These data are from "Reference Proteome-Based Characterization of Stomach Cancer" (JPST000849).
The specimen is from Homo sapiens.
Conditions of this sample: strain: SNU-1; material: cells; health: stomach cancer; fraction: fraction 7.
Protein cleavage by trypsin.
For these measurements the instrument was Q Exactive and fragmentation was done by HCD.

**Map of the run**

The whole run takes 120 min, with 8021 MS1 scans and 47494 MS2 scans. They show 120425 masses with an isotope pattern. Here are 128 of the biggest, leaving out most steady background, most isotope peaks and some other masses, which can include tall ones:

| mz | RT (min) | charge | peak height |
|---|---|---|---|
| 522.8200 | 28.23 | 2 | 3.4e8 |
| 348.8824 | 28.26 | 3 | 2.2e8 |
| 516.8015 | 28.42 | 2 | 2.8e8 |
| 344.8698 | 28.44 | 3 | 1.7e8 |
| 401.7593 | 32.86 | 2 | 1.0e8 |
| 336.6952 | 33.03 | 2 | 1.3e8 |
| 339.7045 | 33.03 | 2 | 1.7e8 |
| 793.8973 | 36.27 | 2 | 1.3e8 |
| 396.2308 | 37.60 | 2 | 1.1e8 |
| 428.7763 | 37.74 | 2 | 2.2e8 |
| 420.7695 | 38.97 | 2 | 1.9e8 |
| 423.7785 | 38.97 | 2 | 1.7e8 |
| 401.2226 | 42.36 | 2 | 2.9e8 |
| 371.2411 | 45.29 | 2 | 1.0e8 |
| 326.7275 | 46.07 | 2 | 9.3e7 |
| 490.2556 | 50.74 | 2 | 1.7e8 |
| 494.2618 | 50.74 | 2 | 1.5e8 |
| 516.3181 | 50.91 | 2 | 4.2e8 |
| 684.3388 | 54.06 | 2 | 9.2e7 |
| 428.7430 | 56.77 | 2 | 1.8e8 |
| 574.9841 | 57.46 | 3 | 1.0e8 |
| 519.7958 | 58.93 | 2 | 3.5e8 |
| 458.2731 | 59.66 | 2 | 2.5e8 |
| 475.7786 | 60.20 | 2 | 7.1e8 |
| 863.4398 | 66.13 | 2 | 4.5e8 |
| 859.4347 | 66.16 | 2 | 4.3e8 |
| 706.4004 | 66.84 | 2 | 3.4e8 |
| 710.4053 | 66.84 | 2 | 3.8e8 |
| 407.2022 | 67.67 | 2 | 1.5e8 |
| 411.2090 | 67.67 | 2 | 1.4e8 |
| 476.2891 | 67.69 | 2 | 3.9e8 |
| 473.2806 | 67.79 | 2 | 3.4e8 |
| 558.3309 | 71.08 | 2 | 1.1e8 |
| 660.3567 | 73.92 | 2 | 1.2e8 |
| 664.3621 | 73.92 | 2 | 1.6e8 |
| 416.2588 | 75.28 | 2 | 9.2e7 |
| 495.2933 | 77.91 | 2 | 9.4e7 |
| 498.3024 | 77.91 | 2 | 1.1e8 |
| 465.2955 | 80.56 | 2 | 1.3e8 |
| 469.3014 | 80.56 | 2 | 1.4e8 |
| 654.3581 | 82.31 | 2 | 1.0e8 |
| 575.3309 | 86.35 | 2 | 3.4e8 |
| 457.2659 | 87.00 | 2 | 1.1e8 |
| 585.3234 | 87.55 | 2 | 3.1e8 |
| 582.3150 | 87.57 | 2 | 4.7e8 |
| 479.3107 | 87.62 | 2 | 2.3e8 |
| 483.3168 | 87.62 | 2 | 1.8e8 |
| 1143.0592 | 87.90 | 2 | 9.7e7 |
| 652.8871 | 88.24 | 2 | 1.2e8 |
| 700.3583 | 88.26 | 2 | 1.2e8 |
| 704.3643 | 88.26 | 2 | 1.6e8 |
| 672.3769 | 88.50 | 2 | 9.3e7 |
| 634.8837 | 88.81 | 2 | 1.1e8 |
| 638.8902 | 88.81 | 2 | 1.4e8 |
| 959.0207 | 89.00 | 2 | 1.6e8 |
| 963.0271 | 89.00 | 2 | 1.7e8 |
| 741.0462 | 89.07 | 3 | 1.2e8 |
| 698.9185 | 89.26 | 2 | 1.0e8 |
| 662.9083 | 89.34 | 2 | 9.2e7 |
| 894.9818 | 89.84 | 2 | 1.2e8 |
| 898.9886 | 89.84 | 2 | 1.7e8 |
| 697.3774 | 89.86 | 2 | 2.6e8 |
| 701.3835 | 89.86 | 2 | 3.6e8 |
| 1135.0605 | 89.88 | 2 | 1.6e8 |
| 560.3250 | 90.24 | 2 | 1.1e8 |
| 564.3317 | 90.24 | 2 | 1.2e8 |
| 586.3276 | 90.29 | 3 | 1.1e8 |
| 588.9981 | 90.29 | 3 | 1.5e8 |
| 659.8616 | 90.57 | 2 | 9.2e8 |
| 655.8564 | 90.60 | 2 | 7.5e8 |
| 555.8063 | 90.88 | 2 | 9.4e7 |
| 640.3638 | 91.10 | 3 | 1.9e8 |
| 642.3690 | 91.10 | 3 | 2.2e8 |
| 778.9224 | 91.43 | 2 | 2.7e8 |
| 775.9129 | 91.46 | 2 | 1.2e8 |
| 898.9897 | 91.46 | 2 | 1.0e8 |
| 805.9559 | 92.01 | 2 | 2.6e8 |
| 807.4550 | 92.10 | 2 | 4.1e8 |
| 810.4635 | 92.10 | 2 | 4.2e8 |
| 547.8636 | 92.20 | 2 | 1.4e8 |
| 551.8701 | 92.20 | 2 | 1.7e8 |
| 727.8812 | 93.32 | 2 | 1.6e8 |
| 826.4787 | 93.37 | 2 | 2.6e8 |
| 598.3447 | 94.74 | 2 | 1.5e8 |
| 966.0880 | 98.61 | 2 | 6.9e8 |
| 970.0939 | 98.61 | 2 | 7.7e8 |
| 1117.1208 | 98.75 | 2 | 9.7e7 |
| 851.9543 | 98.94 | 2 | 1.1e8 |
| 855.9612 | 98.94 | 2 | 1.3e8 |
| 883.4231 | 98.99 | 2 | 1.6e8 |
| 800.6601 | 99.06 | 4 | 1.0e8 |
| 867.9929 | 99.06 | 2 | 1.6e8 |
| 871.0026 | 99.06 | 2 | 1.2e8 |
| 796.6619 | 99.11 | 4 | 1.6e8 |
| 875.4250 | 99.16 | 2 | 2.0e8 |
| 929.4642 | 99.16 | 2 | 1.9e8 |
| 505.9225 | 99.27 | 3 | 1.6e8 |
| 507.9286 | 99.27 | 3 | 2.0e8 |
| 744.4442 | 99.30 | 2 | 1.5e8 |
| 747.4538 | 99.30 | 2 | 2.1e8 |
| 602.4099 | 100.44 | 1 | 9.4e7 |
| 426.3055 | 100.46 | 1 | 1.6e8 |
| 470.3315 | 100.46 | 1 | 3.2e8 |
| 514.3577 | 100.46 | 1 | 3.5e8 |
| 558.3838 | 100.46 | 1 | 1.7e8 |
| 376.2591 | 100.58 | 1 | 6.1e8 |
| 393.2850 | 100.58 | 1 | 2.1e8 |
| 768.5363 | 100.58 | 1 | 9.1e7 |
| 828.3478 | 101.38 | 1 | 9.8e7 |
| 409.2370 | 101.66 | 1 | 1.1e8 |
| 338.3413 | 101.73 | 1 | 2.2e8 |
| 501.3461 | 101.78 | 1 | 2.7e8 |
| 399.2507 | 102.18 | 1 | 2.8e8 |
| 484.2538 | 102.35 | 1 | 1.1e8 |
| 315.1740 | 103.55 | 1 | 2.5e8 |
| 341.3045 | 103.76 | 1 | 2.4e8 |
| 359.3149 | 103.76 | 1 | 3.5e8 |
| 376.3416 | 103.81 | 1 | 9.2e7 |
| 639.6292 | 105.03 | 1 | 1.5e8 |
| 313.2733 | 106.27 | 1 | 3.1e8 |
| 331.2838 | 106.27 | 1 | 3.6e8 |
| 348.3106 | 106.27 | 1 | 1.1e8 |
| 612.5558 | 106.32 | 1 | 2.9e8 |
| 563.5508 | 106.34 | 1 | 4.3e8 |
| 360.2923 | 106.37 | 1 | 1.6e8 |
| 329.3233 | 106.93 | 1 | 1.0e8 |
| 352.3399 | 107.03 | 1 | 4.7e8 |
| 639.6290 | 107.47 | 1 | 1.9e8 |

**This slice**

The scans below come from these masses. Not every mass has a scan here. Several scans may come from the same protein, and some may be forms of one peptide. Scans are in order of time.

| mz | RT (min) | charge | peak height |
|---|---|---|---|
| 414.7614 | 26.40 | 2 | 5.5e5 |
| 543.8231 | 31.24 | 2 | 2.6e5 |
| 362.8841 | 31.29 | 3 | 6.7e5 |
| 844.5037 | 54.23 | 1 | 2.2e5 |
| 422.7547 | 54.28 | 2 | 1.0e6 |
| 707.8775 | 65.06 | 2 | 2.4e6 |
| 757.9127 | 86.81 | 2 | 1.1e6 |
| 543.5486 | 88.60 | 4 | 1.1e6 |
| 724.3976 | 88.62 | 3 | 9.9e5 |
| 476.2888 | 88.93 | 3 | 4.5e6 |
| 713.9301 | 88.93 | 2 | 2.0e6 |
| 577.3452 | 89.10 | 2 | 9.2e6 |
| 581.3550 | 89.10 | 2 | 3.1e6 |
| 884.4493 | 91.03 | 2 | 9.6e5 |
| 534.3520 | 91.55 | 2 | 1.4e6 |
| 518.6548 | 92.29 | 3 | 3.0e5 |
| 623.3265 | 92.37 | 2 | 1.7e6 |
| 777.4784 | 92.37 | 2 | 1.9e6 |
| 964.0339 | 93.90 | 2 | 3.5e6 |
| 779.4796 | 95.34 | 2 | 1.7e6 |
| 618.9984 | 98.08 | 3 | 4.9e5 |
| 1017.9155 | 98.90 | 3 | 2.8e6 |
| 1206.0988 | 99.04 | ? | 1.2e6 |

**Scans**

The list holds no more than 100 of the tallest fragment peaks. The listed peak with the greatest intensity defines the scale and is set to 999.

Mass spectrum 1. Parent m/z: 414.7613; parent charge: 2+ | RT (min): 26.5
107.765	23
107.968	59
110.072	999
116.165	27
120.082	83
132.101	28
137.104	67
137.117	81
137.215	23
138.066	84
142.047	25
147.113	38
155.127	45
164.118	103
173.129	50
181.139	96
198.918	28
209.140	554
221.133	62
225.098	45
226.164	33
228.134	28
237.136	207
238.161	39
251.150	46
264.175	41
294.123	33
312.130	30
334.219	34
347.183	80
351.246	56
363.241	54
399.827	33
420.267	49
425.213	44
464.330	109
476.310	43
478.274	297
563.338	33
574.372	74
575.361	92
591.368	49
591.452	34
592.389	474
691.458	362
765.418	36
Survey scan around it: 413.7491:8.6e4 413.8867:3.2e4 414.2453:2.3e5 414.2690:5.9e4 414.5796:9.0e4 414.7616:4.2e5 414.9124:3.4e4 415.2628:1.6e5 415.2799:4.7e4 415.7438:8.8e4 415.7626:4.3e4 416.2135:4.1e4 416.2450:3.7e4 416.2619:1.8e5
Peptide matches:
* HVQLLGR[Label:13C(6)], confident, 99%
Source protein: Cytoplasmic FMR1-interacting protein 1 (CYFIP1, Q7L576) (or a close relative)
Fragment ions:
ion	m/z
y1	181.139
y2	238.161
y3	351.246
y4	464.330
y5	592.389
y6	691.458
b2	237.136
b4	478.274
b5	591.368
y2-NH3	221.133
y3-NH3	334.219
y5-NH3	575.361
b3-H2O	347.183
a2	209.140
int VQ	228.134
immonium H	110.072

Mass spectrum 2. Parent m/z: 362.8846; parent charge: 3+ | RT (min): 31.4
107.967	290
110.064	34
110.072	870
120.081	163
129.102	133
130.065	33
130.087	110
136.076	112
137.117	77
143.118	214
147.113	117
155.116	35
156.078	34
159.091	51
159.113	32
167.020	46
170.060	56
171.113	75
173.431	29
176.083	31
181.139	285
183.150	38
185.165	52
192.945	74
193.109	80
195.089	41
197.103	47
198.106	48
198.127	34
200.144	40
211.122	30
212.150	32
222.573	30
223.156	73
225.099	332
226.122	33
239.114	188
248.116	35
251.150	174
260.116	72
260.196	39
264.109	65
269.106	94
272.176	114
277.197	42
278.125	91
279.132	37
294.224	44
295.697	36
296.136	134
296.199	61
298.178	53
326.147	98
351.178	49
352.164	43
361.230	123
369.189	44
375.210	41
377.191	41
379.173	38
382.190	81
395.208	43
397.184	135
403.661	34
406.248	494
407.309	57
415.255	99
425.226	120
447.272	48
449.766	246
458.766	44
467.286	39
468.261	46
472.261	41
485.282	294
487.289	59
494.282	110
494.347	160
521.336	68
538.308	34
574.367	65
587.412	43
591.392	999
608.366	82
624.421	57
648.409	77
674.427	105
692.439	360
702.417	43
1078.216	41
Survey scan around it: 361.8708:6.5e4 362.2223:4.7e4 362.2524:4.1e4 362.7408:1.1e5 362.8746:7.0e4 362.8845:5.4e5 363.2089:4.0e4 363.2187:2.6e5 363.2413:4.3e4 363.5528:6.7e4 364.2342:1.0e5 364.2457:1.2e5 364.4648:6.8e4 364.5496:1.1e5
Peptide matches:
* VASHTPSLLR[Label:13C(6)], confident, 99%
Source protein: BH3-interacting domain death agonist (BID, P55957)
Fragment ions:
ion	m/z
y1	181.139
y2	294.224
y3	407.309
y4	494.347
y5	591.392
y5++	296.199
y6	692.439
y7++	415.255
y8++	458.766
y9++	494.282
b2	171.113
b4	395.208
b4++	198.106
y2-NH3	277.197
y5-NH3	574.367
y6-H2O	674.427
y7-H2O++	406.248
y8-H2O++	449.766
y9-H2O++	485.282
b4-H2O	377.191
a2	143.118
int SH-CO	197.103
int SH	225.099
int HT	239.114
int ASH-H2O	278.125
int ASH	296.136
int PSL	298.178
int SHT	326.147
int ASHT	397.184
immonium H	110.072

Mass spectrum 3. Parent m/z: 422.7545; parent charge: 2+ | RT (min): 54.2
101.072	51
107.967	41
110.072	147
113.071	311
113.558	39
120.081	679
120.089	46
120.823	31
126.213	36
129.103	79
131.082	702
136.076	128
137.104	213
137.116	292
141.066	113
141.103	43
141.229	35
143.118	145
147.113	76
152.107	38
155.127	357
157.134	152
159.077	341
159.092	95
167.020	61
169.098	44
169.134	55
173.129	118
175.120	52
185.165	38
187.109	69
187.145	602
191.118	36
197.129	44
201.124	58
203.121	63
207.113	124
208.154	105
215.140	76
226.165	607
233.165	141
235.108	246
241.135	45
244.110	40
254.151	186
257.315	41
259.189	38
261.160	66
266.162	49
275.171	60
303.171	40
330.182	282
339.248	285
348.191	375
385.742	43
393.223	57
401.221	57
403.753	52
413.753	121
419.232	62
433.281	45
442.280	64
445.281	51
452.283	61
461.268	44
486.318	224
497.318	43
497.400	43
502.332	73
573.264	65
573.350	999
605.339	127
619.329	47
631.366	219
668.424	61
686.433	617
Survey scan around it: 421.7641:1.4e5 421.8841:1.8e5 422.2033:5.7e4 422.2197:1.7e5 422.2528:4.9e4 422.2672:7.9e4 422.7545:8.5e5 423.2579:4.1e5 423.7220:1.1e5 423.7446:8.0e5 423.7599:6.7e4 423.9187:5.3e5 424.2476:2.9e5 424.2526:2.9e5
Peptide matches:
* GTLSFIAK[Label:13C(6)15N(2)], confident, 99%
Source protein: AP-3 complex subunit delta-1 (AP3D1, O14617)
Fragment ions:
ion	m/z
y1	155.127
y2	226.165
y3	339.248
y4	486.318
y5	573.350
y6	686.433
b2	159.077
y1-H2O	137.116
y2-H2O	208.154
y6-H2O	668.424
b2-H2O	141.066
b3-H2O	254.151
a2	131.082
precursor-H2O++	413.753
int LS-CO	173.129
int TL-CO	187.145
int TL-H2O	197.129
int LS	201.124
int SF-CO	207.113
int TL	215.140
int FI-CO	233.165
int SF	235.108
int FI	261.160
int LSF-H2O	330.182
int LSF	348.191
int SFIA	419.232
immonium F	120.081

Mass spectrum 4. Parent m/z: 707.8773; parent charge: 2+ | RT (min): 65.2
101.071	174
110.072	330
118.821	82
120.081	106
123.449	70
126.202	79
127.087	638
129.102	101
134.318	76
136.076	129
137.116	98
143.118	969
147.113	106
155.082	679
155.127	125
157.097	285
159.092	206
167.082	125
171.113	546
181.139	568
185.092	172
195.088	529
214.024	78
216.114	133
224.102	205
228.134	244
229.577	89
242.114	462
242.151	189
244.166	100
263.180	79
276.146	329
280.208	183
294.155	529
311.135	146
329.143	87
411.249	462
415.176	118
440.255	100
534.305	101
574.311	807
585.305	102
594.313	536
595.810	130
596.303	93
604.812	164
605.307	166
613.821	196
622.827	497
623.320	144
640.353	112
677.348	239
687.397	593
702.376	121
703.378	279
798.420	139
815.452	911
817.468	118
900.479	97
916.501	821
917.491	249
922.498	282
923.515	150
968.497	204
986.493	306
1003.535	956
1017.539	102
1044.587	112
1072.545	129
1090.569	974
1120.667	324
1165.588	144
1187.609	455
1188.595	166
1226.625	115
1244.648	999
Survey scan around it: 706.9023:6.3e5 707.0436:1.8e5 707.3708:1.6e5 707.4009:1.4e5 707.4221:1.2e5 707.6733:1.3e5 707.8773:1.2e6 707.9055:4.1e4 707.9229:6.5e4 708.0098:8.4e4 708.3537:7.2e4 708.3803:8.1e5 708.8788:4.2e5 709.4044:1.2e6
Peptide matches:
* AVGPSSTQLYMVR[Label:13C(6)], confident, 99%
Source protein: Cytoplasmic FMR1-interacting protein 1 (CYFIP1, Q7L576)
Fragment ions:
ion	m/z
y1	181.139
y2	280.208
y3	411.249
y4	574.311
y5	687.397
y6	815.452
y7	916.501
y8	1003.535
y9	1090.569
y10	1187.609
y10++	594.313
y11	1244.648
y11++	622.827
b2	171.113
b3	228.134
y2-NH3	263.180
y6-NH3	798.420
y9-H2O	1072.545
y10-H2O++	585.305
y11-H2O	1226.625
y11-H2O++	613.821
b10-H2O	986.493
a2	143.118
int GP-CO	127.087
int VG-CO	129.102
int GP	155.082
int VG	157.097
int PS-H2O	167.082
int PS	185.092
int GPS-H2O	224.102
int GPS	242.114
int QL	242.151
int GPSS	329.143
immonium Q	101.071
immonium Y	136.076

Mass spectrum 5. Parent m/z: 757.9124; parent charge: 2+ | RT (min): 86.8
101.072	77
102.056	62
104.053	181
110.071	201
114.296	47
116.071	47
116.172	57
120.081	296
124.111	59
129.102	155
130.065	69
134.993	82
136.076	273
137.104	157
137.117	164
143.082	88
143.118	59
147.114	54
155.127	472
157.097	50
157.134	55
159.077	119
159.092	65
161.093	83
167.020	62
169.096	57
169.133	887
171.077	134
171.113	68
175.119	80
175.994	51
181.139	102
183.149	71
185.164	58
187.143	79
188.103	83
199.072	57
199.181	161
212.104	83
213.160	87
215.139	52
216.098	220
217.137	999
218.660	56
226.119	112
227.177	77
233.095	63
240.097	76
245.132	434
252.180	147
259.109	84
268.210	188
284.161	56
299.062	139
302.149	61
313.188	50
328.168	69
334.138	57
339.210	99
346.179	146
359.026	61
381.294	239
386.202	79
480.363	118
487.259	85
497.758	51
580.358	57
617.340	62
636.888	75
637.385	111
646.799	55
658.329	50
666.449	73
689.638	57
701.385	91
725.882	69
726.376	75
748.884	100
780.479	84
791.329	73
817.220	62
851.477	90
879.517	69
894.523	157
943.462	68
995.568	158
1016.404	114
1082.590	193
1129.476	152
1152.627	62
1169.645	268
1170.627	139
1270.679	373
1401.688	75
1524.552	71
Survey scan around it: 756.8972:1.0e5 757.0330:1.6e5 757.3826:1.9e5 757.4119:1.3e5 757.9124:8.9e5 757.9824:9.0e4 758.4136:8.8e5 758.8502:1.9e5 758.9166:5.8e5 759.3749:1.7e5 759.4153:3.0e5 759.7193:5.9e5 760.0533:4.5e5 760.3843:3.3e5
Peptide matches:
* LMTSSTNNWVLIK[Label:13C(6)15N(2)], confident, 99%
Source protein: AP-3 complex subunit delta-1 (AP3D1, O14617)
Fragment ions:
ion	m/z
y1	155.127
y2	268.210
y3	381.294
y4	480.363
y5	666.449
y6	780.479
y7	894.523
y8	995.568
y9	1082.590
y10	1169.645
y11	1270.679
b2	245.132
b3	346.179
y1-H2O	137.117
y10-NH3	1152.627
b3-H2O	328.168
a2	217.137
immonium M	104.053
immonium W	159.092

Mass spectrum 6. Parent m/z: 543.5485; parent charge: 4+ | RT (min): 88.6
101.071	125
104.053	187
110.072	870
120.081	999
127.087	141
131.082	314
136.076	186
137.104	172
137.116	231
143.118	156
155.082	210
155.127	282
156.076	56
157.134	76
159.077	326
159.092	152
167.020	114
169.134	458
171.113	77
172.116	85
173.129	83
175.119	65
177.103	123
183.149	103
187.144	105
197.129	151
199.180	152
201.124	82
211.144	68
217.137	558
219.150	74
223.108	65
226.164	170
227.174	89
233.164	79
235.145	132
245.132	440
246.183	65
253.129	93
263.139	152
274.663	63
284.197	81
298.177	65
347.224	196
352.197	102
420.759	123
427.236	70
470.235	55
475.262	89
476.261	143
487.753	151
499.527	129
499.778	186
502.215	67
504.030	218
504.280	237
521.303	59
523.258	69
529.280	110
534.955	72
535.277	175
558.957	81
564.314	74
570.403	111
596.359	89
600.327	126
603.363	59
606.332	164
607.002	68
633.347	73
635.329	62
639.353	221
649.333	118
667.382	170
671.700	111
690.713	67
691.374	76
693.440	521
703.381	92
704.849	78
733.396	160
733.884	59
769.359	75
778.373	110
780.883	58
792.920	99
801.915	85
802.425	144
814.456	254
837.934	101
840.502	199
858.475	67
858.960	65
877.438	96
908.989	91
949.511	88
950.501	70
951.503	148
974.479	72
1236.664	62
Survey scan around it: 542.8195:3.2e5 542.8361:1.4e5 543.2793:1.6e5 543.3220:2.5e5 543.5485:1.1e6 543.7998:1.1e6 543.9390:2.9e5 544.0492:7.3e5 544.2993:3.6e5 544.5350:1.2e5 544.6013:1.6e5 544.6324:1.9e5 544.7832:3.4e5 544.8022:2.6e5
Peptide matches:
* TGPVTLHTQTAIHFAEQIAK[Label:13C(6)15N(2)], confident, 99%
Source protein: RNA 3'-terminal phosphate cyclase (RTCA, O00442)
Fragment ions:
ion	m/z
y1	155.127
y2	226.164
y5	596.359
y6	667.382
y7	814.456
y8	951.503
y8++	476.261
y11	1236.664
y13++	733.396
y14++	801.915
y14+++	534.955
y15++	858.475
y16++	908.989
y16+++	606.332
y17+++	639.353
y18+++	671.700
y18++++	504.030
y19+++	690.713
b2	159.077
b18+++	649.333
y1-H2O	137.116
y14-H2O++	792.920
y17-H2O++	949.511
a2	131.082
int PVT	298.177
int TLH	352.197
immonium Q	101.071
immonium H	110.072
immonium F	120.081
y18++++ 13C	504.280

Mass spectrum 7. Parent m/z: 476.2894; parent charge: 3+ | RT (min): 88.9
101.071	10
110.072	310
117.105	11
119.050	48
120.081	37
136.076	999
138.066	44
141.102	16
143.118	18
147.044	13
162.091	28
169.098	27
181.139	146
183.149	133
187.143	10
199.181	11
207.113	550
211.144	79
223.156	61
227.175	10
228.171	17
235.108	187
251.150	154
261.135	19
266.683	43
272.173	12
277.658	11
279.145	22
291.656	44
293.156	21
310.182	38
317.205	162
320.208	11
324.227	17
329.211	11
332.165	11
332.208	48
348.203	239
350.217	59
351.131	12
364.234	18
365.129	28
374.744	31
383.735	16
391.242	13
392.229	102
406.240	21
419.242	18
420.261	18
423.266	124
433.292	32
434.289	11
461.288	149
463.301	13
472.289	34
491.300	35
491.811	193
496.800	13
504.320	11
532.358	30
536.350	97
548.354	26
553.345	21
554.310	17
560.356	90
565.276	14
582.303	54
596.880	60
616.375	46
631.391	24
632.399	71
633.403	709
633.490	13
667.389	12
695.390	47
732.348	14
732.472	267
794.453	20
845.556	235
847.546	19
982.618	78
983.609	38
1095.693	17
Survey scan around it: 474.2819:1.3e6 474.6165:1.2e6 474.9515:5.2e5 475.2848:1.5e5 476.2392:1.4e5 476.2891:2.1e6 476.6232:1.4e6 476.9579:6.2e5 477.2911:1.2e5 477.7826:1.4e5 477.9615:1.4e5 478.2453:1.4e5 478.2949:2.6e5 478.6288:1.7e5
Peptide matches:
* YAPLHLVPLIER[Label:13C(6)], confident, 99%
Source protein: Cytoplasmic FMR1-interacting protein 1 (CYFIP1, Q7L576) (or a close relative)
Fragment ions:
ion	m/z
y1	181.139
y2	310.182
y3	423.266
y4	536.350
y5	633.403
y5++	317.205
y6	732.472
y7	845.556
y8	982.618
y8++	491.811
y9	1095.693
y9++	548.354
y10++	596.880
y11++	632.399
b2	235.108
b3	332.165
b5	582.303
b5++	291.656
b6	695.390
b7	794.453
y2-NH3	293.156
y3-NH3	406.240
y5-NH3	616.375
a2	207.113
a5	554.310
a6	667.389
int AP-CO	141.102
int AP	169.098
int PL-CO	183.149
int LI-CO	199.181
int PL	211.144
int LH-CO	223.156
int LI	227.175
int LH	251.150
int PLI	324.227
int PLH	348.203
int HLV	350.217
int LHL	364.234
int APLH	419.242
int PLHL	461.288
int LHLV	463.301
int PLHLV	560.356
immonium H	110.072
immonium Y	136.076

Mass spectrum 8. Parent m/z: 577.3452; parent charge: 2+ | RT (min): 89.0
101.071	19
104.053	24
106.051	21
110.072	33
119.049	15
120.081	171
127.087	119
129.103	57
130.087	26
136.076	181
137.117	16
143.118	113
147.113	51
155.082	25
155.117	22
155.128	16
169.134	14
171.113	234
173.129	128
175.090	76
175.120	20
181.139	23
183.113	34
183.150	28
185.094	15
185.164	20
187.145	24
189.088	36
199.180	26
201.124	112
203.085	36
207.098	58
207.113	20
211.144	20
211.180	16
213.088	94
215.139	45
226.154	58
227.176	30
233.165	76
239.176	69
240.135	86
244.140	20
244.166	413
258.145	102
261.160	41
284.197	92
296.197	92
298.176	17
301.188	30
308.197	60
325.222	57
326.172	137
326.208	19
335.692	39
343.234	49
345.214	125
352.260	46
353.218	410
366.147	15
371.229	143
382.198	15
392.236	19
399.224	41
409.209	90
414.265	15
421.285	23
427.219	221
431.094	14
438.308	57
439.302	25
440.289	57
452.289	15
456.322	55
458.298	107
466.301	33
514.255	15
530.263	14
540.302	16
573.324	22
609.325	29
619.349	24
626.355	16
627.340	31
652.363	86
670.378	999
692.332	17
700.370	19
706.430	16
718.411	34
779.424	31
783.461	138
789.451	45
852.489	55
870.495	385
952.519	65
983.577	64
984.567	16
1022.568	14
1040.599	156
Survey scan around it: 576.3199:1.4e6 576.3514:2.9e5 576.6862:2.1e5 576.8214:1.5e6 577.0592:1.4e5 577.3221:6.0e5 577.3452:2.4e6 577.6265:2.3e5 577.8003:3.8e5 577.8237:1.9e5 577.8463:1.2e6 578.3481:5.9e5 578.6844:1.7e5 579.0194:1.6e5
Peptide matches:
* LGLSIPDLTPK, confident, 99%
Source protein: Transmembrane protein 65 (TMEM65, Q6PI78)
Fragment ions:
ion	m/z
y1	147.113
y2	244.166
y3	345.214
y4	458.298
y5	573.324
y6	670.378
y6++	335.692
y7	783.461
y7++	392.236
y8	870.495
y9	983.577
y10	1040.599
b2	171.113
b3	284.197
b4	371.229
y1-H2O	129.103
y1-NH3	130.087
y2-H2O	226.154
y4-H2O	440.289
y6-H2O	652.363
y8-H2O	852.489
b4-H2O	353.218
b5-H2O	466.301
a2	143.118
a4	343.234
int LS-CO	173.129
int LS-H2O	183.113
int IP-CO	183.150
int PD-CO	185.094
int LT-CO	187.145
int LS	201.124
int IP	211.144
int PD	213.088
int LT	215.139
int GLS-H2O	240.135
int GLS	258.145
int SIP	298.176
int IPD	326.172
int PDLT	427.219

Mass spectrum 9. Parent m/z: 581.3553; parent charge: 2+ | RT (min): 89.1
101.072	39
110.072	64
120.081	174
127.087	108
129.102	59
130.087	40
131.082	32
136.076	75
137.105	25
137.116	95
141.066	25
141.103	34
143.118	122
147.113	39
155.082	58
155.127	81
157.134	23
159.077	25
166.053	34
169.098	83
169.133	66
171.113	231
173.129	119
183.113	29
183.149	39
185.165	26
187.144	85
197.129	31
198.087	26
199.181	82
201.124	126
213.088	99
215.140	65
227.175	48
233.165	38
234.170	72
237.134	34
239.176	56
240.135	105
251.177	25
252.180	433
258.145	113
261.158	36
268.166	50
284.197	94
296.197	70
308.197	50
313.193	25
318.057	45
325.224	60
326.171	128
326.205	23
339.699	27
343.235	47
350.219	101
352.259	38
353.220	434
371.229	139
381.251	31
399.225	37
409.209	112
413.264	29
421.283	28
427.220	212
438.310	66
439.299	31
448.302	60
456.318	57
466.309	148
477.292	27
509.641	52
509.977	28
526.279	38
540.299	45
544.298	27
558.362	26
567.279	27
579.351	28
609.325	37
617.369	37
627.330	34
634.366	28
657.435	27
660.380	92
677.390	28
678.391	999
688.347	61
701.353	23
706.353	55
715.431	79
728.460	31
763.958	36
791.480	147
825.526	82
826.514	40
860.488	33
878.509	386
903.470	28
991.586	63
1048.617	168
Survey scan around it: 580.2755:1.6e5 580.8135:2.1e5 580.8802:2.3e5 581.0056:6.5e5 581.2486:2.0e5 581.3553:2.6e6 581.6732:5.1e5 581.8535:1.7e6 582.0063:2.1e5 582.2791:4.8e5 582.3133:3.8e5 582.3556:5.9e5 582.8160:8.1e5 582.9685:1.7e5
Compared with scan 8, this peptide measures about 8.02 Da heavier. The peaks in common include that scan's b2, b3 and b4. Shifted by that mass, divided by the ion's charge: that scan's y1 to 155.127, y2 to 252.180, y4 to 466.309, y6 to 678.391, y6++ to 339.699.
Peptide matches:
* LGLSIPDLTPK[Label:13C(6)15N(2)], confident, 99%
Source protein: Transmembrane protein 65 (TMEM65, Q6PI78)
Fragment ions:
ion	m/z
y1	155.127
y2	252.180
y4	466.309
y6	678.391
y6++	339.699
y7	791.480
y8	878.509
y9	991.586
y10	1048.617
b2	171.113
b3	284.197
b4	371.229
y1-H2O	137.116
y2-H2O	234.170
y4-H2O	448.302
y6-H2O	660.380
b4-H2O	353.220
a2	143.118
a4	343.235
int LS-CO	173.129
int LS-H2O	183.113
int LT-CO	187.144
int LT-H2O	197.129
int LS	201.124
int PD	213.088
int LT	215.140
int GLS-H2O	240.135
int GLS	258.145
int IPD	326.171
int PDLT	427.220

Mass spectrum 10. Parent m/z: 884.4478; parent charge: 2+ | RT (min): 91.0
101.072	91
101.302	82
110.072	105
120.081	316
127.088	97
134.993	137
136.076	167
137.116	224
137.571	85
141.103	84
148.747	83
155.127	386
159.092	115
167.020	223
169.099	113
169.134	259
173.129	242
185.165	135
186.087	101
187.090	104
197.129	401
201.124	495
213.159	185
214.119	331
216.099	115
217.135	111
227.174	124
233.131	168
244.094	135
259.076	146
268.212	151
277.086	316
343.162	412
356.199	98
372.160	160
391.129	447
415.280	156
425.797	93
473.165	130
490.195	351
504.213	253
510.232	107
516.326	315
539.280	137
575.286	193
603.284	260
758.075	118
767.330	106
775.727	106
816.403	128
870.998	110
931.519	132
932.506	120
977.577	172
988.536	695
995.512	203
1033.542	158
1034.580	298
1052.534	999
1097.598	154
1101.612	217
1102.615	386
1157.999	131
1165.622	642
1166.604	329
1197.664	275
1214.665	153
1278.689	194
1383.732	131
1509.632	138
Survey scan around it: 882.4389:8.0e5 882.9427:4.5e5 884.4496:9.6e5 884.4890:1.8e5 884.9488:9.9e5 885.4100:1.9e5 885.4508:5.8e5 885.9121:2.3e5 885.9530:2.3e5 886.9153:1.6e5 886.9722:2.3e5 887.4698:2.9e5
Peptide matches:
* VNEM[Oxidation]IIGGGMAYTFLK[Label:13C(6)15N(2)], confident, 99%
Source protein: Phosphoglycerate kinase 2 (PGK2, P07205)
Fragment ions:
ion	m/z
y1	155.127
y2	268.212
y3	415.280
y4	516.326
y9	995.512
y10	1052.534
y11	1165.622
b2	214.119
b3	343.162
b4	490.195
b5	603.284
y1-H2O	137.116
b4-NH3	473.165
b5-CH4SO	539.280
a5	575.286
int NEM[Oxidation]	391.129
int NEM[Oxidation]I	504.213
immonium F	120.081
immonium Y	136.076

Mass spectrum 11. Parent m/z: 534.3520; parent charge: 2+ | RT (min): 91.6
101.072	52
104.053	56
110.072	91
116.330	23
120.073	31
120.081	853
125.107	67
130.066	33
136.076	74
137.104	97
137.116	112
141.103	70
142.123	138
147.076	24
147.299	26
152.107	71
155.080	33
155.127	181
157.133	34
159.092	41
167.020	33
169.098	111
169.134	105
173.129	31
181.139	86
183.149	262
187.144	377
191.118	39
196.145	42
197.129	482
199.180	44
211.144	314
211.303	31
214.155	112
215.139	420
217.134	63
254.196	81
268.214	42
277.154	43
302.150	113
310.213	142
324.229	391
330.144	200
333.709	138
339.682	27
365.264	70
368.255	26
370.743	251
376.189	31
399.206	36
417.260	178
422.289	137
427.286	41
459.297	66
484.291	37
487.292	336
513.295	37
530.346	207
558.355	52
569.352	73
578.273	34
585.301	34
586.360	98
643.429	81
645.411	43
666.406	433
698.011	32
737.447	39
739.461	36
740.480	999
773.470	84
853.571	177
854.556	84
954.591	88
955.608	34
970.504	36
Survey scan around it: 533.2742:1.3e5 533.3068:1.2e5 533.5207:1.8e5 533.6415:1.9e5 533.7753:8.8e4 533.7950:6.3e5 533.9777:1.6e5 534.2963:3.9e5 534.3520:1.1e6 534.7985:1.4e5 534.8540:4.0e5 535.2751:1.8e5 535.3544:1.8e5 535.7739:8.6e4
Peptide matches:
* LTIPILYVK[Label:13C(6)15N(2)], confident, 99%
Source protein: Glycogen synthase kinase-3 alpha (GSK3A, P49840)
Fragment ions:
ion	m/z
y1	155.127
y2	254.196
y3	417.260
y4	530.346
y5	643.429
y6	740.480
y6++	370.743
y7	853.571
y7++	427.286
b2	215.139
y1-H2O	137.116
b2-H2O	197.129
b3-H2O	310.213
a2	187.144
int IPI	324.229
int PILY	487.292
int PILYV	586.360
immonium Y	136.076

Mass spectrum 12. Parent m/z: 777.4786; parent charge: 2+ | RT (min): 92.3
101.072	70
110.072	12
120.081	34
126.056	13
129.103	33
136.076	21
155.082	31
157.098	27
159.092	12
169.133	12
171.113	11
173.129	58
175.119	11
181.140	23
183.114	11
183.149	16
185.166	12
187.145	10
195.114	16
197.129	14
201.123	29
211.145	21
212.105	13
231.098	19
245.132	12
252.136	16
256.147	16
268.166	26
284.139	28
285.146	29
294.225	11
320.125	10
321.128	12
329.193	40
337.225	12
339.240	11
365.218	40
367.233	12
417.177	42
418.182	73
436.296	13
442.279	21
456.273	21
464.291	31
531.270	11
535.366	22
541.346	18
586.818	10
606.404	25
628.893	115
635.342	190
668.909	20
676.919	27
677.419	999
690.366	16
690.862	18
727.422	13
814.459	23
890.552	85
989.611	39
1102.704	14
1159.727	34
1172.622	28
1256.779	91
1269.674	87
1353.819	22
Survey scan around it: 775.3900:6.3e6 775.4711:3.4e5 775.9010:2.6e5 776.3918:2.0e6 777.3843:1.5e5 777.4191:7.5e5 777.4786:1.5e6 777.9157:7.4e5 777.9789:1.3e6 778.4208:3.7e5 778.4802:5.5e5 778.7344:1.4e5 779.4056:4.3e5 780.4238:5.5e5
Peptide matches:
* SIPPGLVNGLALQLR[Label:13C(6)], confident, 99%
Source protein: BH3-interacting domain death agonist (BID, P55957)
Fragment ions:
ion	m/z
y1	181.140
y2	294.225
y4	535.366
y5	606.404
y8	890.552
y10	1102.704
y11	1159.727
y12	1256.779
y12++	628.893
y13++	677.419
b2	201.123
y13-NH3++	668.909
b2-H2O	183.114
a2	173.129
int PG	155.082
int GL	171.113
int IP-CO	183.149
int PP	195.114
int IP	211.145
int PPG	252.136
int PGL	268.166
int IPPG	365.218
int PGLV	367.233
immonium Q	101.072

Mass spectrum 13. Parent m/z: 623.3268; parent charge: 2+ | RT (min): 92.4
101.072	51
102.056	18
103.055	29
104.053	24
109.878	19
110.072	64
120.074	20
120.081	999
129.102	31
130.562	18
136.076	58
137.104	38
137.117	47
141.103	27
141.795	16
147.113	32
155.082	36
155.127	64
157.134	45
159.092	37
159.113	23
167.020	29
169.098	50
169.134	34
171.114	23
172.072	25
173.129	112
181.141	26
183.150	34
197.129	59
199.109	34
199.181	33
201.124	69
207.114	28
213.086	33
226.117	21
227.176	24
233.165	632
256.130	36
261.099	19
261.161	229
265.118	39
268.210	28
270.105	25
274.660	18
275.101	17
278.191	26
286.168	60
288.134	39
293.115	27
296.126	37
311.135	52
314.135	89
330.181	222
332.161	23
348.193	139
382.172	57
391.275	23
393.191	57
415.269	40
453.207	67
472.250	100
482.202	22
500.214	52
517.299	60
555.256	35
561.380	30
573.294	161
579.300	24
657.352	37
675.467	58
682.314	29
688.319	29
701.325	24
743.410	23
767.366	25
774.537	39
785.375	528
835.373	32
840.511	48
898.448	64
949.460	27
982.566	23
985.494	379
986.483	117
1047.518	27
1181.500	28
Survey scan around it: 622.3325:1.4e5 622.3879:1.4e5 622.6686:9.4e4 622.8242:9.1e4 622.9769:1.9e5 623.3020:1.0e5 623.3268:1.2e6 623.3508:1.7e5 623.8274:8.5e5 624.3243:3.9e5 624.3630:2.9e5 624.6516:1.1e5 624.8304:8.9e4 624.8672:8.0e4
Peptide matches:
* FLSLPDTWMK[Label:13C(6)15N(2)], confident, 99%
Source protein: Cell division cycle protein 23 homolog (CDC23, Q9UJX2)
Fragment ions:
ion	m/z
y1	155.127
y2	286.168
y3	472.250
y4	573.294
y5	688.319
y6	785.375
y6++	393.191
y8	985.494
b2	261.161
b3	348.193
y1-H2O	137.117
y6-H2O	767.366
b3-H2O	330.181
a2	233.165
int LS-CO	173.129
int LS	201.124
int PD	213.086
int TW	288.134
int PDT-H2O	296.126
int PDT	314.135
int PDTW	500.214
immonium M	104.053
immonium F	120.081
immonium W	159.092

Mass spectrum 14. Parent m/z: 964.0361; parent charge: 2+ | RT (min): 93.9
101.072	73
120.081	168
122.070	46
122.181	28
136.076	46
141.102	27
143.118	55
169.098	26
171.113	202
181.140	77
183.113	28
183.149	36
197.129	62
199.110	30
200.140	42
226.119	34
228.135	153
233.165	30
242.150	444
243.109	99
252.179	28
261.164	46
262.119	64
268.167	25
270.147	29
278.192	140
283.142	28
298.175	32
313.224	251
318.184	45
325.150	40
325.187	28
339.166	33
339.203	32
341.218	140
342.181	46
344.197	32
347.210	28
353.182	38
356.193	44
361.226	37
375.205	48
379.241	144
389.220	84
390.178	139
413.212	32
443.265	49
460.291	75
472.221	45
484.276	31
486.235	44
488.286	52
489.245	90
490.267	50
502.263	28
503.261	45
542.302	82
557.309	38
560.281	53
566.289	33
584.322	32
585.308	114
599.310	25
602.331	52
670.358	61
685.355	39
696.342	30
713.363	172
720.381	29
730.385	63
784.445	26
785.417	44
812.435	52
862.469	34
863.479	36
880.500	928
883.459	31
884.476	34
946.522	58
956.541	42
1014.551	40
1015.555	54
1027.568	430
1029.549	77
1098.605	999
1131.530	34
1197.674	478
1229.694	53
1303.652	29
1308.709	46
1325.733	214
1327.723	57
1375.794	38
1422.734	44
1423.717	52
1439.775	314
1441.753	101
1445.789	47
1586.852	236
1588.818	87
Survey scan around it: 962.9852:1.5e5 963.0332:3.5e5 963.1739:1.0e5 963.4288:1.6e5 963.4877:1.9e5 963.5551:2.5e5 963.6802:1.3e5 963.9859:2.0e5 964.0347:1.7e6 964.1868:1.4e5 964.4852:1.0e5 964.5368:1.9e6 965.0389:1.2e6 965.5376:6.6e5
Peptide matches:
* LGAVFNQVAFPLQYTPR[Label:13C(6)], confident, 99%
Source protein: Splicing factor 3B subunit 3 (SF3B3, Q15393)
Fragment ions:
ion	m/z
y1	181.140
y2	278.192
y3	379.241
y4	542.302
y5	670.358
y7	880.500
y8	1027.568
y9	1098.605
y10	1197.674
y11	1325.733
y12	1439.775
y13	1586.852
b2	171.113
b3	242.150
b4	341.218
b5	488.286
b6	602.331
b7	730.385
y2-NH3	261.164
y3-H2O	361.226
y7-NH3	863.479
y11-NH3	1308.709
y13-NH3++	785.417
b6-H2O	584.322
b6-NH3	585.308
b7-NH3	713.363
b8-NH3	812.435
b10-H2O	1029.549
a2	143.118
a4	313.224
a5	460.291
int TP	199.110
int QV-CO	200.140
int QV	228.135
int NQ	243.109
int FN	262.119
int AVF	318.184
int PLQ	339.203
int GAVF	375.205
int FNQ	390.178
int NQVA	413.212
int VFNQ	489.245
int PLQY	502.263
immonium Q	101.072
immonium F	120.081
immonium Y	136.076

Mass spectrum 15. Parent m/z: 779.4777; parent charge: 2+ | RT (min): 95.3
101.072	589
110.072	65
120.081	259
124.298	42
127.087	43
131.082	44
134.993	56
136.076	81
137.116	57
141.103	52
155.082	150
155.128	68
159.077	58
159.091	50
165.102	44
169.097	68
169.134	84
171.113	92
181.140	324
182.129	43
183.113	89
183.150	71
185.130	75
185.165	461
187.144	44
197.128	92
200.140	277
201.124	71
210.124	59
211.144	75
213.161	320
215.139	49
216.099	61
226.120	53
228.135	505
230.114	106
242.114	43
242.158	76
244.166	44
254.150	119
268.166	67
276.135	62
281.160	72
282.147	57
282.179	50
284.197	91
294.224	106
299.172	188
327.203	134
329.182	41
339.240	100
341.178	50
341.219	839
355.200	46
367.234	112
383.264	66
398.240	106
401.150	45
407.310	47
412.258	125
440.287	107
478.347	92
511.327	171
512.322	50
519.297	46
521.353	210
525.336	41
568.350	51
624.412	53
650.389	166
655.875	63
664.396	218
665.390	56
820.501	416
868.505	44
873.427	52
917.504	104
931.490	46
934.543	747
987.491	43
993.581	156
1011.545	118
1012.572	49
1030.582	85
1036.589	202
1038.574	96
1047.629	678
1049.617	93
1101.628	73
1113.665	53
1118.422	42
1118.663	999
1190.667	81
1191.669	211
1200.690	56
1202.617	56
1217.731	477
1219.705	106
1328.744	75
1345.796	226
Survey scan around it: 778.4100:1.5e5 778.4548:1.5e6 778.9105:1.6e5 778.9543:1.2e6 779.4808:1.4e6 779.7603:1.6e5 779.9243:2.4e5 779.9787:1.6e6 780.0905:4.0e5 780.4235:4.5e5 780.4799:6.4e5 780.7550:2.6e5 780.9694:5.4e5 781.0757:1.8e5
Peptide matches:
* IVQVALNGLENILR[Label:13C(6)], confident, 99%
Source protein: Importin subunit alpha-5 (KPNA1, P52294) (or a close relative)
Fragment ions:
ion	m/z
y1	181.140
y2	294.224
y3	407.310
y4	521.353
y5	650.389
y7	820.501
y8	934.543
y9	1047.629
y10	1118.663
y11	1217.731
y12	1345.796
b2	213.161
b3	341.219
b4	440.287
b5	511.327
b6	624.412
y10-NH3	1101.628
y12-H2O++	664.396
a2	185.165
int VA	171.113
int AL	185.130
int VQ-CO	200.140
int VQ	228.135
int VAL	284.197
int QVA	299.172
int VQV	327.203
int VQVA	398.240
int QVAL	412.258
immonium Q	101.072

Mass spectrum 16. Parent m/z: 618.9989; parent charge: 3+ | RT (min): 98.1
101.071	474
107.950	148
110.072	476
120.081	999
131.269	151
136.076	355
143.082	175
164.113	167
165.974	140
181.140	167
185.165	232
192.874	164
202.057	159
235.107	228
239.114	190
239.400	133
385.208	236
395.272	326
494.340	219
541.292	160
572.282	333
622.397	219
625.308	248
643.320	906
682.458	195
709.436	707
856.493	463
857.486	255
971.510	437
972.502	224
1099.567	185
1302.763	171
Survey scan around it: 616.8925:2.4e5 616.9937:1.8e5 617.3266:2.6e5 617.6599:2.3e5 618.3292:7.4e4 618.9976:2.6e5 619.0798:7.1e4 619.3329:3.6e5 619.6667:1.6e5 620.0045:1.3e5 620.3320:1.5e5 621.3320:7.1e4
Peptide matches:
* HTVYAALQDFSQVTLR[Label:13C(6)], confident, 99%
Source protein: Cytoplasmic FMR1-interacting protein 1 (CYFIP1, Q7L576)
Fragment ions:
ion	m/z
y1	181.140
y3	395.272
y4	494.340
y5	622.397
y6	709.436
y7	856.493
b2	239.114
b5	572.282
b6	643.320
y1-NH3	164.113
y9-H2O++	541.292
b6-H2O	625.308
int AA	143.082
int YA	235.107
immonium Q	101.071
immonium H	110.072
immonium F	120.081
immonium Y	136.076

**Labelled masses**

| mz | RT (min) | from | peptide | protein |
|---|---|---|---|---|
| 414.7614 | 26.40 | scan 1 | HVQLLGR[Label:13C(6)] | CYFIP1 (or a close relative) |
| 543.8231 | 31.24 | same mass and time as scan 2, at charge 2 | VASHTPSLLR[Label:13C(6)] | BID |
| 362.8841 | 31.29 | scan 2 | VASHTPSLLR[Label:13C(6)] | BID |
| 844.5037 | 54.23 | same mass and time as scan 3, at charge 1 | GTLSFIAK[Label:13C(6)15N(2)] | AP3D1 |
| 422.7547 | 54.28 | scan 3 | GTLSFIAK[Label:13C(6)15N(2)] | AP3D1 |
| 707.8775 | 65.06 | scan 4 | AVGPSSTQLYMVR[Label:13C(6)] | CYFIP1 |
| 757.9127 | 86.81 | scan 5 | LMTSSTNNWVLIK[Label:13C(6)15N(2)] | AP3D1 |
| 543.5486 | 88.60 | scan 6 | TGPVTLHTQTAIHFAEQIAK[Label:13C(6)15N(2)] | RTCA |
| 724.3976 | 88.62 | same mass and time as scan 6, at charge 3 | TGPVTLHTQTAIHFAEQIAK[Label:13C(6)15N(2)] | RTCA |
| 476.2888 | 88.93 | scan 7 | YAPLHLVPLIER[Label:13C(6)] | CYFIP1 (or a close relative) |
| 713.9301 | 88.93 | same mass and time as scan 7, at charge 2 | YAPLHLVPLIER[Label:13C(6)] | CYFIP1 (or a close relative) |
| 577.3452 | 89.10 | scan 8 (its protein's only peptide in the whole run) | LGLSIPDLTPK | TMEM65 (rests on one peptide) |
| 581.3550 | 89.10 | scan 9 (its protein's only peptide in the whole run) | LGLSIPDLTPK[Label:13C(6)15N(2)] | TMEM65 (rests on one peptide) |
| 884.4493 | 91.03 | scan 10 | VNEM[Oxidation]IIGGGMAYTFLK[Label:13C(6)15N(2)] | PGK2 |
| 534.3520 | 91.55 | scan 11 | LTIPILYVK[Label:13C(6)15N(2)] | GSK3A |
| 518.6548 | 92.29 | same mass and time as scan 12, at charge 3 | SIPPGLVNGLALQLR[Label:13C(6)] | BID |
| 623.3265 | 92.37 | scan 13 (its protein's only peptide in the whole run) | FLSLPDTWMK[Label:13C(6)15N(2)] | CDC23 (rests on one peptide) |
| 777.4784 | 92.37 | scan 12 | SIPPGLVNGLALQLR[Label:13C(6)] | BID |
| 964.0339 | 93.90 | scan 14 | LGAVFNQVAFPLQYTPR[Label:13C(6)] | SF3B3 |
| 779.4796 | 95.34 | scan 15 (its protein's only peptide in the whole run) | IVQVALNGLENILR[Label:13C(6)] | KPNA1 (or a close relative) (rests on one peptide) |
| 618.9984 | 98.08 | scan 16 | HTVYAALQDFSQVTLR[Label:13C(6)] | CYFIP1 |
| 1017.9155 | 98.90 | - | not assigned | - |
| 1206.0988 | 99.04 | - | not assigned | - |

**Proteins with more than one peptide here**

- Scans 1, 4, 7 and 16: 4 peptides of Cytoplasmic FMR1-interacting protein 1 (CYFIP1, Q7L576). These scans cover residues 478-493, 551-563, 754-760 and 1054-1065 of its 1253 residues. 2 of the peptides could also come from a close relative.
- Scans 2 and 12: 2 peptides of BH3-interacting domain death agonist (BID, P55957). These scans cover residues 100-114 and 159-168 of its 195 residues.
- Scans 3 and 5: 2 peptides of AP-3 complex subunit delta-1 (AP3D1, O14617). These scans cover residues 228-240 and 1019-1026 of its 1153 residues.